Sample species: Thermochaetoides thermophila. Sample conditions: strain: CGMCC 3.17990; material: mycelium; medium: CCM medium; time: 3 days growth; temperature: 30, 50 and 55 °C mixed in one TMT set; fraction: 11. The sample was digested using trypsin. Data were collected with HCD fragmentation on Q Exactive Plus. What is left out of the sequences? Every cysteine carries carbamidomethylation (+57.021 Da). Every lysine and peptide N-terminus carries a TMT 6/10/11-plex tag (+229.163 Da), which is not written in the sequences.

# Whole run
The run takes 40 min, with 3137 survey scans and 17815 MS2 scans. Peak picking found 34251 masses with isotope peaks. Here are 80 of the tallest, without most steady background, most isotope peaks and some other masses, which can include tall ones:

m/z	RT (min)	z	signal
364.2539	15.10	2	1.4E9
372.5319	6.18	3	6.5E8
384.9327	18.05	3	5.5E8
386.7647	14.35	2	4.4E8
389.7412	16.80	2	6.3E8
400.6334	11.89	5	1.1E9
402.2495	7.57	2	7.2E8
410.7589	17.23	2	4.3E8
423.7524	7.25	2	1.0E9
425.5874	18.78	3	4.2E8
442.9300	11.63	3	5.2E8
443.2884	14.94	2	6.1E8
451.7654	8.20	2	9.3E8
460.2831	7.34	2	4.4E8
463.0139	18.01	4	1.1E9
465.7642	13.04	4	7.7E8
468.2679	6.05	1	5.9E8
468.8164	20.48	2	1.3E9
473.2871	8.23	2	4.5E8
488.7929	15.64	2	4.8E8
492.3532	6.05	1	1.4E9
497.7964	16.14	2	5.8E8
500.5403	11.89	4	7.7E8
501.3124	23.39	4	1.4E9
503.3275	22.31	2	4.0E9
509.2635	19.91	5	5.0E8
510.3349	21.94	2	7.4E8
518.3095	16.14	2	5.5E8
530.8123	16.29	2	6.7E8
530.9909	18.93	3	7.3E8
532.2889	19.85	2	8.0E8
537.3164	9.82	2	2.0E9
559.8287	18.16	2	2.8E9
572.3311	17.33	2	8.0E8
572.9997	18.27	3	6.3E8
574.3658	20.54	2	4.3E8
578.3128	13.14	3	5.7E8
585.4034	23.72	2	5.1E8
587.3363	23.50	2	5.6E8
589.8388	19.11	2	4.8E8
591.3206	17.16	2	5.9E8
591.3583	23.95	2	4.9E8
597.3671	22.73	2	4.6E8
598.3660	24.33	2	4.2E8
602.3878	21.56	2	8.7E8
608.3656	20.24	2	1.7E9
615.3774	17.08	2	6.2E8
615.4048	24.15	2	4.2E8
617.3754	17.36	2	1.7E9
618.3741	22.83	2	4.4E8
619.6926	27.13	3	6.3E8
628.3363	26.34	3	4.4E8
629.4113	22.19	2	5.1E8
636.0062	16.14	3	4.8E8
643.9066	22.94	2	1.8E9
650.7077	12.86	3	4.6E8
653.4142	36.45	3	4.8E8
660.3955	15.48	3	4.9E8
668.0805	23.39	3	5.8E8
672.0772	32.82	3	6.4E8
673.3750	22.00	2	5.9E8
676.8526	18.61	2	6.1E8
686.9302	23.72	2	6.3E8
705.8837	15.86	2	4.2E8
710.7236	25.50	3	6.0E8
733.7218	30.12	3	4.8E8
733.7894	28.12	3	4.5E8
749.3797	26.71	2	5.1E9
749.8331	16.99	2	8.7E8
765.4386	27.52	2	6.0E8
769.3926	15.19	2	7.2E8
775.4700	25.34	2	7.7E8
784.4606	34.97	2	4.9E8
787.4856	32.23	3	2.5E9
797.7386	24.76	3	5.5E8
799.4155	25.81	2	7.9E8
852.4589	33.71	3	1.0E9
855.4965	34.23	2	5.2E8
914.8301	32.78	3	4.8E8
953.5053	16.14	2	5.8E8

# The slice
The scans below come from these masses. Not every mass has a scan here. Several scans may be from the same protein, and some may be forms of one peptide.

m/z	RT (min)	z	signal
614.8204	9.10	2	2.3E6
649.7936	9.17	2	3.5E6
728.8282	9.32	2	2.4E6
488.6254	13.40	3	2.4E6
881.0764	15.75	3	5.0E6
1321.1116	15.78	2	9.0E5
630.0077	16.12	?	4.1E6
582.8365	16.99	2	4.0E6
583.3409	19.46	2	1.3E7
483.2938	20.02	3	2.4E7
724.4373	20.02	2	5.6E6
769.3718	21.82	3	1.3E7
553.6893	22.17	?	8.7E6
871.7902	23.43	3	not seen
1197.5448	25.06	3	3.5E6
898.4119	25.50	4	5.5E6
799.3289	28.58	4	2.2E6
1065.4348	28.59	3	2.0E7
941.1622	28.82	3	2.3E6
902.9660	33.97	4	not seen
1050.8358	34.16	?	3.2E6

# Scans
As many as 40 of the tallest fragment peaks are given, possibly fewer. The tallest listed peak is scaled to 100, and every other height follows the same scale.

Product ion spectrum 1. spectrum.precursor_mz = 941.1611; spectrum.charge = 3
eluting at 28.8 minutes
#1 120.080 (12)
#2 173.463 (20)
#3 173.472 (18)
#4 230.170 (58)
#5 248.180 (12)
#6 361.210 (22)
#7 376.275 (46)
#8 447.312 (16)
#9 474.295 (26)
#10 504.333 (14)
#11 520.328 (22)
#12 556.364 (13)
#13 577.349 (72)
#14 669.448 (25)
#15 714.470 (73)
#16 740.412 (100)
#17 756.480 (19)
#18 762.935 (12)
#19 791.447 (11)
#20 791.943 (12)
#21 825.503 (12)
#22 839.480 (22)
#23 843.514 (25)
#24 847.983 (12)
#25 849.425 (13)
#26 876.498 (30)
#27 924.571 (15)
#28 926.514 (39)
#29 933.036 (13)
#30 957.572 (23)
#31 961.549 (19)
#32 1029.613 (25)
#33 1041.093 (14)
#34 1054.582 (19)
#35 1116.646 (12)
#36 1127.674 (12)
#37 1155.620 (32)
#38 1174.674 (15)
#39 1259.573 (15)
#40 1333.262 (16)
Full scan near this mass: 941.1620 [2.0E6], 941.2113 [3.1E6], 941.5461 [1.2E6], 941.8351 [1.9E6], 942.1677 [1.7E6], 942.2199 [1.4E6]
Fragment assignments: 740.412 -> y5; 577.349 -> y4; 230.170 -> tag ion; 376.275 -> y1; 926.514 -> y7; 1155.620 -> y9; 1029.613 -> b8; 669.448 -> b4; 843.514 -> b6; 839.480 -> y6; 520.328 -> y3; 756.480 -> b5; 924.571 -> b7-H2O; 556.364 -> b3; 825.503 -> b6-H2O; 120.080 -> immonium F; 1116.646 -> b9
First choice: IVNISSVSSSCGFVTQSVYGGSK - 99%
From: Ketoreductase domain-containing protein (CTHT_0063500, G0SEE9, Chaetomium thermophilum)

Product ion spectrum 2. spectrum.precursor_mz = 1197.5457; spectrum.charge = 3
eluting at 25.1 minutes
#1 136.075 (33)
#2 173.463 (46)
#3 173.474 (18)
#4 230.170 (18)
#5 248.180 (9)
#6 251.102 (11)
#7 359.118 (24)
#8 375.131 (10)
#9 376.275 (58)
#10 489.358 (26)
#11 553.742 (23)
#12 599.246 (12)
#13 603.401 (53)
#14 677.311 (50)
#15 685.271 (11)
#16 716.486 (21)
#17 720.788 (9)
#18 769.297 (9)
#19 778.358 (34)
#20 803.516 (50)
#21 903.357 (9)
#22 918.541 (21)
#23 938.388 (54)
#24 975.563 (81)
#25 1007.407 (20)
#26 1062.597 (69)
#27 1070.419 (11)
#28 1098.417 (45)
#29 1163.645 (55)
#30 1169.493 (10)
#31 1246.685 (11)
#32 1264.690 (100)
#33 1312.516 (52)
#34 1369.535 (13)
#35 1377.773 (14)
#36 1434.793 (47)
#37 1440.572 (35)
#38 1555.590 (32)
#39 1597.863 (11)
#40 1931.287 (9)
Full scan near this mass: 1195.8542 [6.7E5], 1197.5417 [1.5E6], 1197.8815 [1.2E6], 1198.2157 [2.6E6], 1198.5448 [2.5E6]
Fragment assignments: 1264.690 -> y10; 975.563 -> y7; 1062.597 -> y8; 376.275 -> y1; 1163.645 -> y9; 938.388 -> b6; 603.401 -> y3; 1312.516 -> b9; 803.516 -> y5; 677.311 -> b4; 1434.793 -> y12; 1098.417 -> b7; 1440.572 -> b11; 778.358 -> b5; 136.075 -> immonium Y; 1555.590 -> b12; 489.358 -> y2; 359.118 -> int. DGAD; 716.486 -> y4; 918.541 -> y6; 230.170 -> tag ion; 1377.773 -> y11; 1369.535 -> b10; 1246.685 -> y10-H2O; 1597.863 -> y13; 1070.419 -> a7; 251.102 -> int. YS; 375.131 -> int. CVD
First choice: SCAQ(+0.98)TCCVDGADYSSTYGITTSGDSLNLK - 95%
From: Glucanase (CTHT_0031000, G0S477, Chaetomium thermophilum)

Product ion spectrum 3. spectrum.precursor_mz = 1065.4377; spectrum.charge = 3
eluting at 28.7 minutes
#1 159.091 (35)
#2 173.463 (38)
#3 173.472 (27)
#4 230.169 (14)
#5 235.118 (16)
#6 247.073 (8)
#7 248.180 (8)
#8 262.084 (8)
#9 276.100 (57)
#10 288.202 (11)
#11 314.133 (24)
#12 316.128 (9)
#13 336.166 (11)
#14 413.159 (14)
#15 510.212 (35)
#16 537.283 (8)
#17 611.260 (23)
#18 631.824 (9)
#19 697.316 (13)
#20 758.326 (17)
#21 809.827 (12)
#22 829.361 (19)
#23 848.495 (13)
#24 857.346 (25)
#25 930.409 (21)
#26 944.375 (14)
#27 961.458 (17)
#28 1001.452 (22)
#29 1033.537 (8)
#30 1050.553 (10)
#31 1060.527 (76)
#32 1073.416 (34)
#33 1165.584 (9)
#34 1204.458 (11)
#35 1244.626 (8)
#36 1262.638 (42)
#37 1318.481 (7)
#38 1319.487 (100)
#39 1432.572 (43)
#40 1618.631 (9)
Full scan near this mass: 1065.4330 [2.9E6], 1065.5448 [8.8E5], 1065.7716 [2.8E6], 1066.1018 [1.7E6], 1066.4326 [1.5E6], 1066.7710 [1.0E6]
Fragment assignments: 1319.487 -> b9; 276.100 -> y2; 1432.572 -> b10; 510.212 -> y4; 159.091 -> immonium W; 1073.416 -> b7; 857.346 -> b5; 611.260 -> y5; 1001.452 -> y9; 930.409 -> y8; 829.361 -> y7; 758.326 -> y6; 235.118 -> int. PH; 413.159 -> y3; 944.375 -> b6; 230.169 -> tag ion; 697.316 -> b4; 336.166 -> int. TPH; 1204.458 -> b8; 316.128 -> int. WE; 1618.631 -> b11; 247.073 -> int. MD; 537.283 -> b3; 262.084 -> int. NM(+15.99)
First choice: YGSCCSEMDIWEANNM(+15.99)ATAFTPHPC - 98%
From: Glucanase (CTHT_0031000, G0S477, Chaetomium thermophilum)

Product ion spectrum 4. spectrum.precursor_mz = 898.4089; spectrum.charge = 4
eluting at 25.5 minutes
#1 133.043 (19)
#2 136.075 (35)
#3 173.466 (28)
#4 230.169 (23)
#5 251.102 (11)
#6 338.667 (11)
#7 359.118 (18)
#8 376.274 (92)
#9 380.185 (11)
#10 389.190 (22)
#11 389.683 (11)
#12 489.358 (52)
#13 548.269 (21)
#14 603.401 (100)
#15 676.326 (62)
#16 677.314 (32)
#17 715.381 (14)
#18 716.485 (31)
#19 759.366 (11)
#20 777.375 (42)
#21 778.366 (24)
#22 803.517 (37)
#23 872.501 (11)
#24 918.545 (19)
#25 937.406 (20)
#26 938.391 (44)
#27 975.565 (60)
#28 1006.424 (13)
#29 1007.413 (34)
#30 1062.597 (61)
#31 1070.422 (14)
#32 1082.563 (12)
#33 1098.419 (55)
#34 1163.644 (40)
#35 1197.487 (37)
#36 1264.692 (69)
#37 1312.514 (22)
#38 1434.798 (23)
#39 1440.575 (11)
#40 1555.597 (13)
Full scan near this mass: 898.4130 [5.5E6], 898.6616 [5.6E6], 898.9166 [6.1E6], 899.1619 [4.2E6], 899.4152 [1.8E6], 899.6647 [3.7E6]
Same neutral mass as scan 2, at another charge and at about the same time. The peaks in common include scan 2's y4, y5, y6, y7, y8, y9, y10 and y12.
Fragment assignments: 603.401 -> y3; 376.274 -> y1; 1264.692 -> y10; 1062.597 -> y8; 975.565 -> y7; 1098.419 -> b7; 489.358 -> y2; 938.391 -> b6; 1163.644 -> y9; 1197.487 -> b8; 803.517 -> y5; 136.075 -> immonium Y; 677.314 -> b4; 716.485 -> y4; 778.366 -> b5; 1434.798 -> y12; 230.169 -> tag ion; 1312.514 -> b9; 548.269 -> b3; 918.545 -> y6; 133.043 -> immonium C(cam); 359.118 -> int. DGAD; 1070.422 -> a7; 1555.597 -> b12; 1440.575 -> b11; 251.102 -> int. YS
First choice: SCAQ(+0.98)TCCVDGADYSSTYGITTSGDSLNLK - 65%
From: Glucanase (CTHT_0031000, G0S477, Chaetomium thermophilum), if the peptide is right

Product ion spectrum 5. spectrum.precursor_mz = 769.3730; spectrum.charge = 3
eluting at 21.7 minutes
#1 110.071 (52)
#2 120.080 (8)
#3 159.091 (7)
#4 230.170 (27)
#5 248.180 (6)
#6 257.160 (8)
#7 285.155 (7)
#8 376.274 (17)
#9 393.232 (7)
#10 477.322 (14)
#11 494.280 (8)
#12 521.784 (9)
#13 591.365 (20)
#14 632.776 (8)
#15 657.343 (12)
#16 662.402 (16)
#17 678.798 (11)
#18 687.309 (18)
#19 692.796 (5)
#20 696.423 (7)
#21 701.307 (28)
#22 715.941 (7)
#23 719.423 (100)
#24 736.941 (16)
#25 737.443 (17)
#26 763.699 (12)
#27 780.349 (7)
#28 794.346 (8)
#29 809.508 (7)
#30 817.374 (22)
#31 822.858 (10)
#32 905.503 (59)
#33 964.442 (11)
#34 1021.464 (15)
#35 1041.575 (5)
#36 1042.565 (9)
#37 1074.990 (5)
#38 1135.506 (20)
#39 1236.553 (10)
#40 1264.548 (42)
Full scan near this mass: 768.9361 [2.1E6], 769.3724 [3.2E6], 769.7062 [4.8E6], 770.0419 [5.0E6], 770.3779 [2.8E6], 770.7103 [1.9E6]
Fragment assignments: 719.423 -> y5; 905.503 -> y6; 110.071 -> immonium H; 1264.548 -> b8; 701.307 -> b9 2+; 230.170 -> tag ion; 817.374 -> b4; 1135.506 -> b7; 591.365 -> y3; 376.274 -> y1; 662.402 -> y4; 1021.464 -> b6; 477.322 -> y2; 657.343 -> b3; 763.699 -> parent-NH3 3+; 964.442 -> b5; 1236.553 -> a8; 822.858 -> b11 2+; 521.784 -> y7 2+; 1042.565 -> y7; 794.346 -> b10 2+; 120.080 -> immonium F; 494.280 -> b2; 393.232 -> b1; 159.091 -> immonium W; 692.796 -> b9-NH3 2+
First choice: YTYCFGNEHWGANTK - 99%
From: GOLD domain-containing protein (CTHT_0058050, G0SCQ4, Chaetomium thermophilum)

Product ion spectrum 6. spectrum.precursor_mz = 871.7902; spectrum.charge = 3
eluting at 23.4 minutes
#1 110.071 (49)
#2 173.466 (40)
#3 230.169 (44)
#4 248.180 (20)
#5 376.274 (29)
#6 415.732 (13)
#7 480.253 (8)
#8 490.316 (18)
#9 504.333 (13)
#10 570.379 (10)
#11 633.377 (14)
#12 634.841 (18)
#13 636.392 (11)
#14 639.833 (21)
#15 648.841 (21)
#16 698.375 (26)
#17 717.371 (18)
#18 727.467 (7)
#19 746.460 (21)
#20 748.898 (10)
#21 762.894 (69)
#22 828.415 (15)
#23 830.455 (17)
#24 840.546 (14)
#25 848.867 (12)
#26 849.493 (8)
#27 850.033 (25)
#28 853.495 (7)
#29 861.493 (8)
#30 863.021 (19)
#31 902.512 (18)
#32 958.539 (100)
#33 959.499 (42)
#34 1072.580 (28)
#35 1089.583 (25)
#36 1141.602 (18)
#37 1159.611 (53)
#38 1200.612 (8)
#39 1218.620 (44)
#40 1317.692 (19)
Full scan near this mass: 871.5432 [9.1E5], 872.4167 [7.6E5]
Fragment assignments: 958.539 -> y6; 762.894 -> b12 2+; 1159.611 -> b9; 110.071 -> immonium H; 1218.620 -> y8; 230.169 -> tag ion; 959.499 -> b7; 376.274 -> y1; 1072.580 -> b8; 698.375 -> b11 2+; 1089.583 -> y7; 639.833 -> b10-H2O 2+; 648.841 -> b10 2+; 746.460 -> y4; 1317.692 -> y9; 1141.602 -> b9-H2O; 717.371 -> b5; 830.455 -> b6; 828.415 -> b13 2+; 633.377 -> y3; 504.333 -> y2; 861.493 -> y5; 1200.612 -> y8-H2O
First choice: QGSTNLELSHVEMPDIEQK - 99%
From: FAD-binding domain-containing protein (CTHT_0033290, G0S5K6, Chaetomium thermophilum)

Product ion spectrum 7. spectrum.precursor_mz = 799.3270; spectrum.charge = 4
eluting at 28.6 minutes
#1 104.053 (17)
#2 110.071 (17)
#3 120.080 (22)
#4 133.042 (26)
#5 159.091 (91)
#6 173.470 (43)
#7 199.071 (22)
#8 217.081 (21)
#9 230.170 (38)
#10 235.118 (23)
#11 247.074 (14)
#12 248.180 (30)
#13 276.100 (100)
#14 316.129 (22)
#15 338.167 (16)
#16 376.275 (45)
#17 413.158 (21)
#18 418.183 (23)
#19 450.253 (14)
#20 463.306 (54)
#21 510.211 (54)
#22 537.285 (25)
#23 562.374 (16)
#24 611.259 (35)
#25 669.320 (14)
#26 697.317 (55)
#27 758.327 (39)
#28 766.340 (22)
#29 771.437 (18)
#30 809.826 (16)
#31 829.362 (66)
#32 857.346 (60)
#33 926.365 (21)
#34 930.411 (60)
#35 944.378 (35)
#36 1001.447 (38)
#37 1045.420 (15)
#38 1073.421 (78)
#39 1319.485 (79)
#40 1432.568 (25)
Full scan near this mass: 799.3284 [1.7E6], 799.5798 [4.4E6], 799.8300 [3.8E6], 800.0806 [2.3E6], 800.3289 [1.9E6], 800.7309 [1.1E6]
Same neutral mass as scan 3, at another charge and at about the same time. The peaks in common include that scan's y2, y3, y4, y5, y6, y7, y8 and y9.
Fragment assignments: 276.100 -> y2; 159.091 -> immonium W; 1319.485 -> b9; 1073.421 -> b7; 829.362 -> y7; 930.411 -> y8; 857.346 -> b5; 697.317 -> b4; 510.211 -> y4; 758.327 -> y6; 230.170 -> tag ion; 1001.447 -> y9; 944.378 -> b6; 611.259 -> y5; 133.042 -> immonium C(cam); 1432.568 -> b10; 537.285 -> b3; 235.118 -> int. PH; 199.071 -> int. SE-H2O; 316.129 -> int. WE; 120.080 -> immonium F; 217.081 -> int. SE; 926.365 -> b6-H2O; 413.158 -> y3; 110.071 -> immonium H; 104.053 -> immonium M; 1045.420 -> a7; 669.320 -> a4; 247.074 -> int. MD; 450.253 -> b2
First choice: YGSCCSEMDIWEANNM(+15.99)ATAFTPHPC - 95%
From: Glucanase (CTHT_0031000, G0S477, Chaetomium thermophilum)

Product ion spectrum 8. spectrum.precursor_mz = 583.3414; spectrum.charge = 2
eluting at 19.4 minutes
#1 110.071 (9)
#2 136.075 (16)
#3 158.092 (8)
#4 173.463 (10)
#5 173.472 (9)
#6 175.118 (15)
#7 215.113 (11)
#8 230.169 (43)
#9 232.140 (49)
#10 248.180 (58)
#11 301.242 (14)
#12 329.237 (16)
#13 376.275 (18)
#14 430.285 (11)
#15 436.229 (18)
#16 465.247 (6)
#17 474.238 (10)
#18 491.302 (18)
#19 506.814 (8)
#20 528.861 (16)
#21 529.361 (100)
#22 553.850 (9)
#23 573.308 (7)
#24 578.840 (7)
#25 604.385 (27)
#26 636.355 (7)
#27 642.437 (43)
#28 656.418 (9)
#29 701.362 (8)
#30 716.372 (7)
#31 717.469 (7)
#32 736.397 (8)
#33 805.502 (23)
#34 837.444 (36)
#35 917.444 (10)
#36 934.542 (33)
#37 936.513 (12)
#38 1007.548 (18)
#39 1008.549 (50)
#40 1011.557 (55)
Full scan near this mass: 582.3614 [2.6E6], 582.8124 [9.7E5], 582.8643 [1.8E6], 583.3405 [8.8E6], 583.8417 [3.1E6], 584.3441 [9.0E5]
Fragment assignments: 232.140 -> y2; 230.169 -> tag ion; 642.437 -> b4; 837.444 -> y7; 934.542 -> b6; 805.502 -> b5; 329.237 -> b1; 136.075 -> immonium Y; 175.118 -> y1; 301.242 -> a1; 430.285 -> b2; 215.113 -> y2-NH3; 736.397 -> y6; 158.092 -> y1-NH3
First choice: VTVLYEGR - 99%
From: Putative ATP-binding cassette (ABC) transporter protein (CTHT_0046530, G0S9N5, Chaetomium thermophilum)

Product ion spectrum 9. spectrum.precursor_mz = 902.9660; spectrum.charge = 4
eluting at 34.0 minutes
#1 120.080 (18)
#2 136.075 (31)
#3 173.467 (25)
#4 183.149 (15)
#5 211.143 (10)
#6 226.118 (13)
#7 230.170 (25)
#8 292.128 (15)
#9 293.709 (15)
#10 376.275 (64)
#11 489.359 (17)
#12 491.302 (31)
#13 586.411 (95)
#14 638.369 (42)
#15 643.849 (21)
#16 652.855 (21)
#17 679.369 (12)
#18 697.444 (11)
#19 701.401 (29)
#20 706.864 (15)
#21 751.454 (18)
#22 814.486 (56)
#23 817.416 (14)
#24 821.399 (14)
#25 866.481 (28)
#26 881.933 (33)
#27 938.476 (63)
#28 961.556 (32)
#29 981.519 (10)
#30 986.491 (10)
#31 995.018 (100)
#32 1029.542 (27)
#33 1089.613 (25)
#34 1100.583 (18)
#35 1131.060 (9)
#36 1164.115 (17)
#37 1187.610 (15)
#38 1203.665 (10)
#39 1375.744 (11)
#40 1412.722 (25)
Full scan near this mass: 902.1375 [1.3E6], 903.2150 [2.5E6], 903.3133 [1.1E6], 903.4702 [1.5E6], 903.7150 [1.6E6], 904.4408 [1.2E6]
Fragment assignments: 376.275 -> y1; 814.486 -> b5; 638.369 -> y3; 961.556 -> b6; 491.302 -> y2; 136.075 -> immonium Y; 701.401 -> b4; 866.481 -> y5; 1029.542 -> y6; 1089.613 -> b7; 230.170 -> tag ion; 1412.722 -> y10; 751.454 -> y4; 120.080 -> immonium F; 1100.583 -> y7; 706.864 -> y10 2+; 1187.610 -> y8; 292.128 -> int. YQ; 226.118 -> int. PQ; 1375.744 -> b10; 1203.665 -> b8
First choice: LQTEIFQNTACVSIYQAPQSAYDLFDK - 99%
From: Putative ATP-binding cassette (ABC) transporter protein (CTHT_0046530, G0S9N5, Chaetomium thermophilum)

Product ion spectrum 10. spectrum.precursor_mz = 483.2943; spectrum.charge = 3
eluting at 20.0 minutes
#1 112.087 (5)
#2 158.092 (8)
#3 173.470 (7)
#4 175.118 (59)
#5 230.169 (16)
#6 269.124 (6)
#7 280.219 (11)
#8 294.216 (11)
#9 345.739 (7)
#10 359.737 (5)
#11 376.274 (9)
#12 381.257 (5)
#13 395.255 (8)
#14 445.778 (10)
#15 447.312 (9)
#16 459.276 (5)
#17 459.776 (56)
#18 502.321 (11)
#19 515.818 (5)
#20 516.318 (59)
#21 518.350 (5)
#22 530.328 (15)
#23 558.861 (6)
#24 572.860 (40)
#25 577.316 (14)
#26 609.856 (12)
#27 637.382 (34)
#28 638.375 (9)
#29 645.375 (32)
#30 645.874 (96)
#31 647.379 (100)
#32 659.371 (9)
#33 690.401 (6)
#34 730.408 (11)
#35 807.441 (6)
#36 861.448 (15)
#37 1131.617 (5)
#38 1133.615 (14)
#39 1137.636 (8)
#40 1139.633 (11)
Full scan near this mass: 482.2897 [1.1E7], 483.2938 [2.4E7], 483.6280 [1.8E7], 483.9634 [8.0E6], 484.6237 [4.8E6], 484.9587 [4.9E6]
Fragment assignments: 175.118 -> y1; 516.318 -> b5 2+; 459.776 -> b4 2+; 572.860 -> b6 2+; 637.382 -> b7 2+; 230.169 -> tag ion; 530.328 -> y4; 861.448 -> y7; 730.408 -> y6; 294.216 -> b1 2+; 659.371 -> y5; 158.092 -> y1-NH3; 395.255 -> b3 2+; 112.087 -> immonium R-NH3; 359.737 -> b2 2+
First choice: KMAELLER - 99%
From: GOLD domain-containing protein (CTHT_0058050, G0SCQ4, Chaetomium thermophilum)

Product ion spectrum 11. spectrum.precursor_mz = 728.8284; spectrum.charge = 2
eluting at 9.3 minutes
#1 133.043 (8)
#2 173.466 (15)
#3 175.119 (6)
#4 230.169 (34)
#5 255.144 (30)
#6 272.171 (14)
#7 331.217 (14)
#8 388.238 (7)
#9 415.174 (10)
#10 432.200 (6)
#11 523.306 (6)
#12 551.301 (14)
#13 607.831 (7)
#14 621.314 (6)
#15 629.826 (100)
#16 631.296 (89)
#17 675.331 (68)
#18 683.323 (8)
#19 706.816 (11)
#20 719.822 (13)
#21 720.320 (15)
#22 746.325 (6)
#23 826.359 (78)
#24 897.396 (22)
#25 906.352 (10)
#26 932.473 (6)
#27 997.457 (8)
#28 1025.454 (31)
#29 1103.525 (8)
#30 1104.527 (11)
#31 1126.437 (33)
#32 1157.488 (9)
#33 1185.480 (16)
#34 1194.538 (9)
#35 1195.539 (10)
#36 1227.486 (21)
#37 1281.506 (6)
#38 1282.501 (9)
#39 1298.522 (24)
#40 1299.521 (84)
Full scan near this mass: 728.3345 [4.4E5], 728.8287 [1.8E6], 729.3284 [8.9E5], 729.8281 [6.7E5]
Fragment assignments: 631.296 -> y5; 826.359 -> b5; 230.169 -> tag ion; 1126.437 -> y9; 1025.454 -> b7; 255.144 -> y2-NH3; 897.396 -> b6; 1185.480 -> b8; 720.320 -> parent-NH3 2+; 331.217 -> b1; 551.301 -> b3; 272.171 -> y2; 719.822 -> parent-H2O 2+; 906.352 -> y7; 415.174 -> y3-NH3; 1157.488 -> a8; 997.457 -> a7; 133.043 -> immonium C(cam); 388.238 -> b2; 175.119 -> y1; 432.200 -> y3; 746.325 -> y6; 523.306 -> a3
First choice: TGYCDAQCPR - 99%
From: Glucanase (CTHT_0031000, G0S477, Chaetomium thermophilum)

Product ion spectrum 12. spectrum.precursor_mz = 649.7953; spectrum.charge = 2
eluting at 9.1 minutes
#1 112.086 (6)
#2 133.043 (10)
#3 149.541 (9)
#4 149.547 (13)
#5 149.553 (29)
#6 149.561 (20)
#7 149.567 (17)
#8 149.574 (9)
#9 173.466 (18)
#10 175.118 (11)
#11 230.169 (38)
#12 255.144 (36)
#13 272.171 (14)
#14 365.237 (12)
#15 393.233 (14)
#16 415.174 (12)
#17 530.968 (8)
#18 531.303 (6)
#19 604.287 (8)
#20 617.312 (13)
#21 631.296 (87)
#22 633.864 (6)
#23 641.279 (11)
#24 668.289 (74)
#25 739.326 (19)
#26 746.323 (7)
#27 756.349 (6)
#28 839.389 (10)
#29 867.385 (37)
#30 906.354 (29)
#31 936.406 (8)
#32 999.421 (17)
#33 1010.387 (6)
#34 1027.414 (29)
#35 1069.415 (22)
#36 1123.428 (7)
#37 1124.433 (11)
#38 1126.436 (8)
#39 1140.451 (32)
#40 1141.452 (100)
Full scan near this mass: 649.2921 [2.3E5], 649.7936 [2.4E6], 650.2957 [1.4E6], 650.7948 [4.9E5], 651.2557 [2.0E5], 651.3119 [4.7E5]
Relative to scan 11, the neutral mass is about 158.07 Da lighter. The peaks in common include that scan's y1, y2, y5, y6 and y7. Shifted by that mass: scan 11's b3 to 393.233 (b1 here), b5 to 668.289 (b3 here), b6 to 739.326 (b4 here), b7 to 867.385 (b5 here), b8 to 1027.414 (b6 here).
Fragment assignments: 631.296 -> y5; 668.289 -> b3; 230.169 -> tag ion; 867.385 -> b5; 255.144 -> y2-NH3; 906.354 -> y7; 1027.414 -> b6; 739.326 -> b4; 999.421 -> a6; 272.171 -> y2; 393.233 -> b1; 415.174 -> y3-NH3; 365.237 -> a1; 641.279 -> parent-NH3 2+; 175.118 -> y1; 839.389 -> a5; 133.043 -> immonium C(cam); 746.323 -> y6; 112.086 -> immonium R-NH3; 1010.387 -> b6-NH3
First choice: YCDAQCPR - 99%
From: Glucanase (CTHT_0031000, G0S477, Chaetomium thermophilum)

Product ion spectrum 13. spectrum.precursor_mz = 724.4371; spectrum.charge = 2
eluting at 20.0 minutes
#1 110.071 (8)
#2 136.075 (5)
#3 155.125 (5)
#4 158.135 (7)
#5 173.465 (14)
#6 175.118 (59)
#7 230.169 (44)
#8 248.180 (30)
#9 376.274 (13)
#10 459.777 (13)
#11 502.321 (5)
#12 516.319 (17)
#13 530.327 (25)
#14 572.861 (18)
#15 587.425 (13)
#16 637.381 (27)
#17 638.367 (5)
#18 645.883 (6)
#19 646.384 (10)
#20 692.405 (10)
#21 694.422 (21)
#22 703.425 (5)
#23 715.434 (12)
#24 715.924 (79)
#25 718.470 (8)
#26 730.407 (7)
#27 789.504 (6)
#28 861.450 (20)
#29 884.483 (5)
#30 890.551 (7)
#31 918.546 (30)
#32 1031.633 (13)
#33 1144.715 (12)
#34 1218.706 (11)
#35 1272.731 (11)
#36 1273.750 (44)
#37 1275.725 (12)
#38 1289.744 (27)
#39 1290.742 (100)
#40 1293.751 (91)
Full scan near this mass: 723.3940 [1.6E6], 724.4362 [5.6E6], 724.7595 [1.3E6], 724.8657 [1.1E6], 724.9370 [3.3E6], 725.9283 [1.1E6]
The same neutral mass as scan 10, in a different charge state and at about the same time. Recurring here: that scan's b4 2+, b5 2+, b6 2+, b7 2+, y1, y4, y6 and y7.
Fragment assignments: 715.924 -> parent-NH3 2+; 175.118 -> y1; 1273.750 -> b7; 230.169 -> tag ion; 918.546 -> b4; 637.381 -> b7 2+; 530.327 -> y4; 861.450 -> y7; 572.861 -> b6 2+; 516.319 -> b5 2+; 1031.633 -> b5; 587.425 -> b1; 459.777 -> b4 2+; 715.434 -> parent-H2O 2+; 1144.715 -> b6; 718.470 -> b2; 730.407 -> y6; 890.551 -> a4; 789.504 -> b3
First choice: KMAELLER - 99%
From: GOLD domain-containing protein (CTHT_0058050, G0SCQ4, Chaetomium thermophilum)

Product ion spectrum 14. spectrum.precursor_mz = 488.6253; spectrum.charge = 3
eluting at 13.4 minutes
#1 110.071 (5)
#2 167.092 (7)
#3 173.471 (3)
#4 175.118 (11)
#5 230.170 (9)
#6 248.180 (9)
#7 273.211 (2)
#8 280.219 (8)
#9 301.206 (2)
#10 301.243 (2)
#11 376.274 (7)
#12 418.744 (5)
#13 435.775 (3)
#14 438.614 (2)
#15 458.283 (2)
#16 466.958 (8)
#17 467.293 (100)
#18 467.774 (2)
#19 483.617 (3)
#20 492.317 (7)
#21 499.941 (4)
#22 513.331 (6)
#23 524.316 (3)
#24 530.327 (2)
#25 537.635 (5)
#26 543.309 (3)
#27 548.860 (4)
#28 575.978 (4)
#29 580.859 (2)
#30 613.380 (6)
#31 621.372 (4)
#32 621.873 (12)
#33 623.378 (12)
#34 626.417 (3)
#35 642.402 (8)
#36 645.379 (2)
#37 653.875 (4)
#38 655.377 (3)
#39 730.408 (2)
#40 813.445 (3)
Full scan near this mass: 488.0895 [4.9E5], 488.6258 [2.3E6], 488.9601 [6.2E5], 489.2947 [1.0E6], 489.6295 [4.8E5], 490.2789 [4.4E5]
Relative to scan 10, this peptide measures about 15.99 Da heavier. Shared peaks include scan 10's y1, y4 and y6. Moved by the same mass, divided by the ion's charge: that scan's b4 2+ to 467.774, b5 2+ to 524.316, b6 2+ to 580.859, b7 2+ to 645.379.
Fragment assignments: 467.293 -> parent-CH4SO 3+; 175.118 -> y1; 230.170 -> tag ion; 524.316 -> b5 2+; 813.445 -> y7-CH4SO; 467.774 -> b4 2+; 530.327 -> y4; 580.859 -> b6 2+; 645.379 -> b7 2+; 730.408 -> y6
First choice: KM(+15.99)AELLER - 90%
From: GOLD domain-containing protein (CTHT_0058050, G0SCQ4, Chaetomium thermophilum)

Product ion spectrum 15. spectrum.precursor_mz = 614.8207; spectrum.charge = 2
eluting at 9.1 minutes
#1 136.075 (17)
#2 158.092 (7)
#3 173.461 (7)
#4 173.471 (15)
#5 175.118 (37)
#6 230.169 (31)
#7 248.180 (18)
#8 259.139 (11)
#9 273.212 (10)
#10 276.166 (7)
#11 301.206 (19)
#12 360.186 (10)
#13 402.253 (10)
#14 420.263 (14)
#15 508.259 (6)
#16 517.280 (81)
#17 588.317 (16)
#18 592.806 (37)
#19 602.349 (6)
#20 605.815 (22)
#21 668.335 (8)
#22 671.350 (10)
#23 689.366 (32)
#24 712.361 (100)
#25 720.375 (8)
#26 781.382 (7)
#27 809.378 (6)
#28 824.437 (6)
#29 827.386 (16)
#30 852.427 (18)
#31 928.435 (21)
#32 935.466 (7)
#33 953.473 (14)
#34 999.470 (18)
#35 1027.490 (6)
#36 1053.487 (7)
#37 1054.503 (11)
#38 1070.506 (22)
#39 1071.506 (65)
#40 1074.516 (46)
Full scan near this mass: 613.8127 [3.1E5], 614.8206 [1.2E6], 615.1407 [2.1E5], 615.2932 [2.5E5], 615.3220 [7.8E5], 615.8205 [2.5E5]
Fragment assignments: 712.361 -> y6; 517.280 -> b3; 175.118 -> y1; 689.366 -> b5; 230.169 -> tag ion; 605.815 -> parent-H2O 2+; 928.435 -> y8; 301.206 -> b1; 852.427 -> b6; 136.075 -> immonium Y; 827.386 -> y7; 588.317 -> b4; 953.473 -> b7; 259.139 -> y2-NH3; 402.253 -> b2; 273.212 -> a1; 360.186 -> y3-NH3; 671.350 -> b5-H2O; 935.466 -> b7-H2O; 276.166 -> y2; 158.092 -> y1-NH3; 824.437 -> a6; 809.378 -> y7-H2O
First choice: ATN(+0.98)ATYTTR - 99%
From: FAD-binding domain-containing protein (CTHT_0033290, G0S5K6, Chaetomium thermophilum)

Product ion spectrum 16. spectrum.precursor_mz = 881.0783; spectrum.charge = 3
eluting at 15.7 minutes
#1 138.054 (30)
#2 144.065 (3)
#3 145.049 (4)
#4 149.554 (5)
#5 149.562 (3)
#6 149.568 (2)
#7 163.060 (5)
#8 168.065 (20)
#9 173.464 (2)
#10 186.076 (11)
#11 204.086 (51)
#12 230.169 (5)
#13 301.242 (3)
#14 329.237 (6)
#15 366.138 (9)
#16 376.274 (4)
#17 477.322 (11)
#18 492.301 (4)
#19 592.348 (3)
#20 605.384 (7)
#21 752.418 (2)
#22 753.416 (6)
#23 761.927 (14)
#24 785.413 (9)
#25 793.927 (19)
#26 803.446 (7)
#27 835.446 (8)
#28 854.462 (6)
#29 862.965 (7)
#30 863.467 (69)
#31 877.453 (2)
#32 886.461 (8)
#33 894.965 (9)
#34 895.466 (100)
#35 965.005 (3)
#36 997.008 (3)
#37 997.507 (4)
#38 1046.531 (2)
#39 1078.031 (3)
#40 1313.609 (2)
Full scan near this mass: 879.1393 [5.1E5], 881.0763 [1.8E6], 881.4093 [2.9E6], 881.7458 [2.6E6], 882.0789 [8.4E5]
Fragment assignments: 895.466 -> Y1 2+; 204.086 -> HexNAc; 138.054 -> HexNAc fragment; 168.065 -> HexNAc-2H2O; 793.927 -> Y0 2+; 186.076 -> HexNAc-H2O; 477.322 -> y2; 366.138 -> HexHexNAc; 605.384 -> b3; 329.237 -> b1; 230.169 -> tag ion; 492.301 -> b2; 997.507 -> Y2 2+ M+1; 376.274 -> y1; 144.065 -> HexNAc fragment; 1078.031 -> Y3 2+; 997.008 -> Y2 2+; 301.242 -> a1; 592.348 -> y3; 752.418 -> b4; 1046.531 -> b7-CH4SO
First choice: VYLM(+15.99)EN(+1054.37)DTK - 90%
From: Glucanase (CTHT_0031000, G0S477, Chaetomium thermophilum)

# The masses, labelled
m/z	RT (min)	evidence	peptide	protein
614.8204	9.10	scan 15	ATN(+0.98)ATYTTR	FAD-binding domain-containing protein (G0S5K6)
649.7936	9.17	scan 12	YCDAQCPR	Glucanase (G0S477)
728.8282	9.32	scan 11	TGYCDAQCPR	Glucanase (G0S477)
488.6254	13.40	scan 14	KM(+15.99)AELLER	GOLD domain-containing protein (G0SCQ4)
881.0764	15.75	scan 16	VYLM(+15.99)EN(+1054.37)DTK	Glucanase (G0S477)
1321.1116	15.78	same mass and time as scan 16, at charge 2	VYLM(+15.99)EN(+1054.37)DTK	Glucanase (G0S477)
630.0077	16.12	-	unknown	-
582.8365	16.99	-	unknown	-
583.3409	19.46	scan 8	VTVLYEGR	Putative ATP-binding cassette (ABC) transporter protein (G0S9N5)
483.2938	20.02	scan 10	KMAELLER	GOLD domain-containing protein (G0SCQ4)
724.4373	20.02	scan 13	KMAELLER	GOLD domain-containing protein (G0SCQ4)
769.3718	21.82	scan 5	YTYCFGNEHWGANTK	GOLD domain-containing protein (G0SCQ4)
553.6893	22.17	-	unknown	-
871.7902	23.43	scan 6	QGSTNLELSHVEMPDIEQK	FAD-binding domain-containing protein (G0S5K6)
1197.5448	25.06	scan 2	SCAQ(+0.98)TCCVDGADYSSTYGITTSGDSLNLK	Glucanase (G0S477)
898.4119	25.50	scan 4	SCAQ(+0.98)TCCVDGADYSSTYGITTSGDSLNLK (uncertain)	Glucanase (G0S477), if the peptide is right
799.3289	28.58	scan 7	YGSCCSEMDIWEANNM(+15.99)ATAFTPHPC	Glucanase (G0S477)
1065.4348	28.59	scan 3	YGSCCSEMDIWEANNM(+15.99)ATAFTPHPC	Glucanase (G0S477)
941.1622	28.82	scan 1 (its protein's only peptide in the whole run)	IVNISSVSSSCGFVTQSVYGGSK	Ketoreductase domain-containing protein (G0SEE9) (rests on one peptide)
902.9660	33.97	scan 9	LQTEIFQNTACVSIYQAPQSAYDLFDK	Putative ATP-binding cassette (ABC) transporter protein (G0S9N5)
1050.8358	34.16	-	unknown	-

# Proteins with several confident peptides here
- Scans 2, 3, 7, 11, 12 and 16: 5 peptides of Glucanase (CTHT_0031000, G0S477, Chaetomium thermophilum). These scans cover residues 84-112, 127-135, 188-197 and 225-249 of its 530 residues. Scan 4 may belong here too.
- Scans 5, 10, 13 and 14: 2 peptides of GOLD domain-containing protein (CTHT_0058050, G0SCQ4, Chaetomium thermophilum). These scans cover residues 94-108 and 136-143 of its 201 residues.
- Scans 6 and 15: 2 peptides of FAD-binding domain-containing protein (CTHT_0033290, G0S5K6, Chaetomium thermophilum). These scans cover residues 82-100 and 255-263 of its 443 residues.
- Scans 8 and 9: 2 peptides of Putative ATP-binding cassette (ABC) transporter protein (CTHT_0046530, G0S9N5, Chaetomium thermophilum). These scans cover residues 393-427 of its 1552 residues.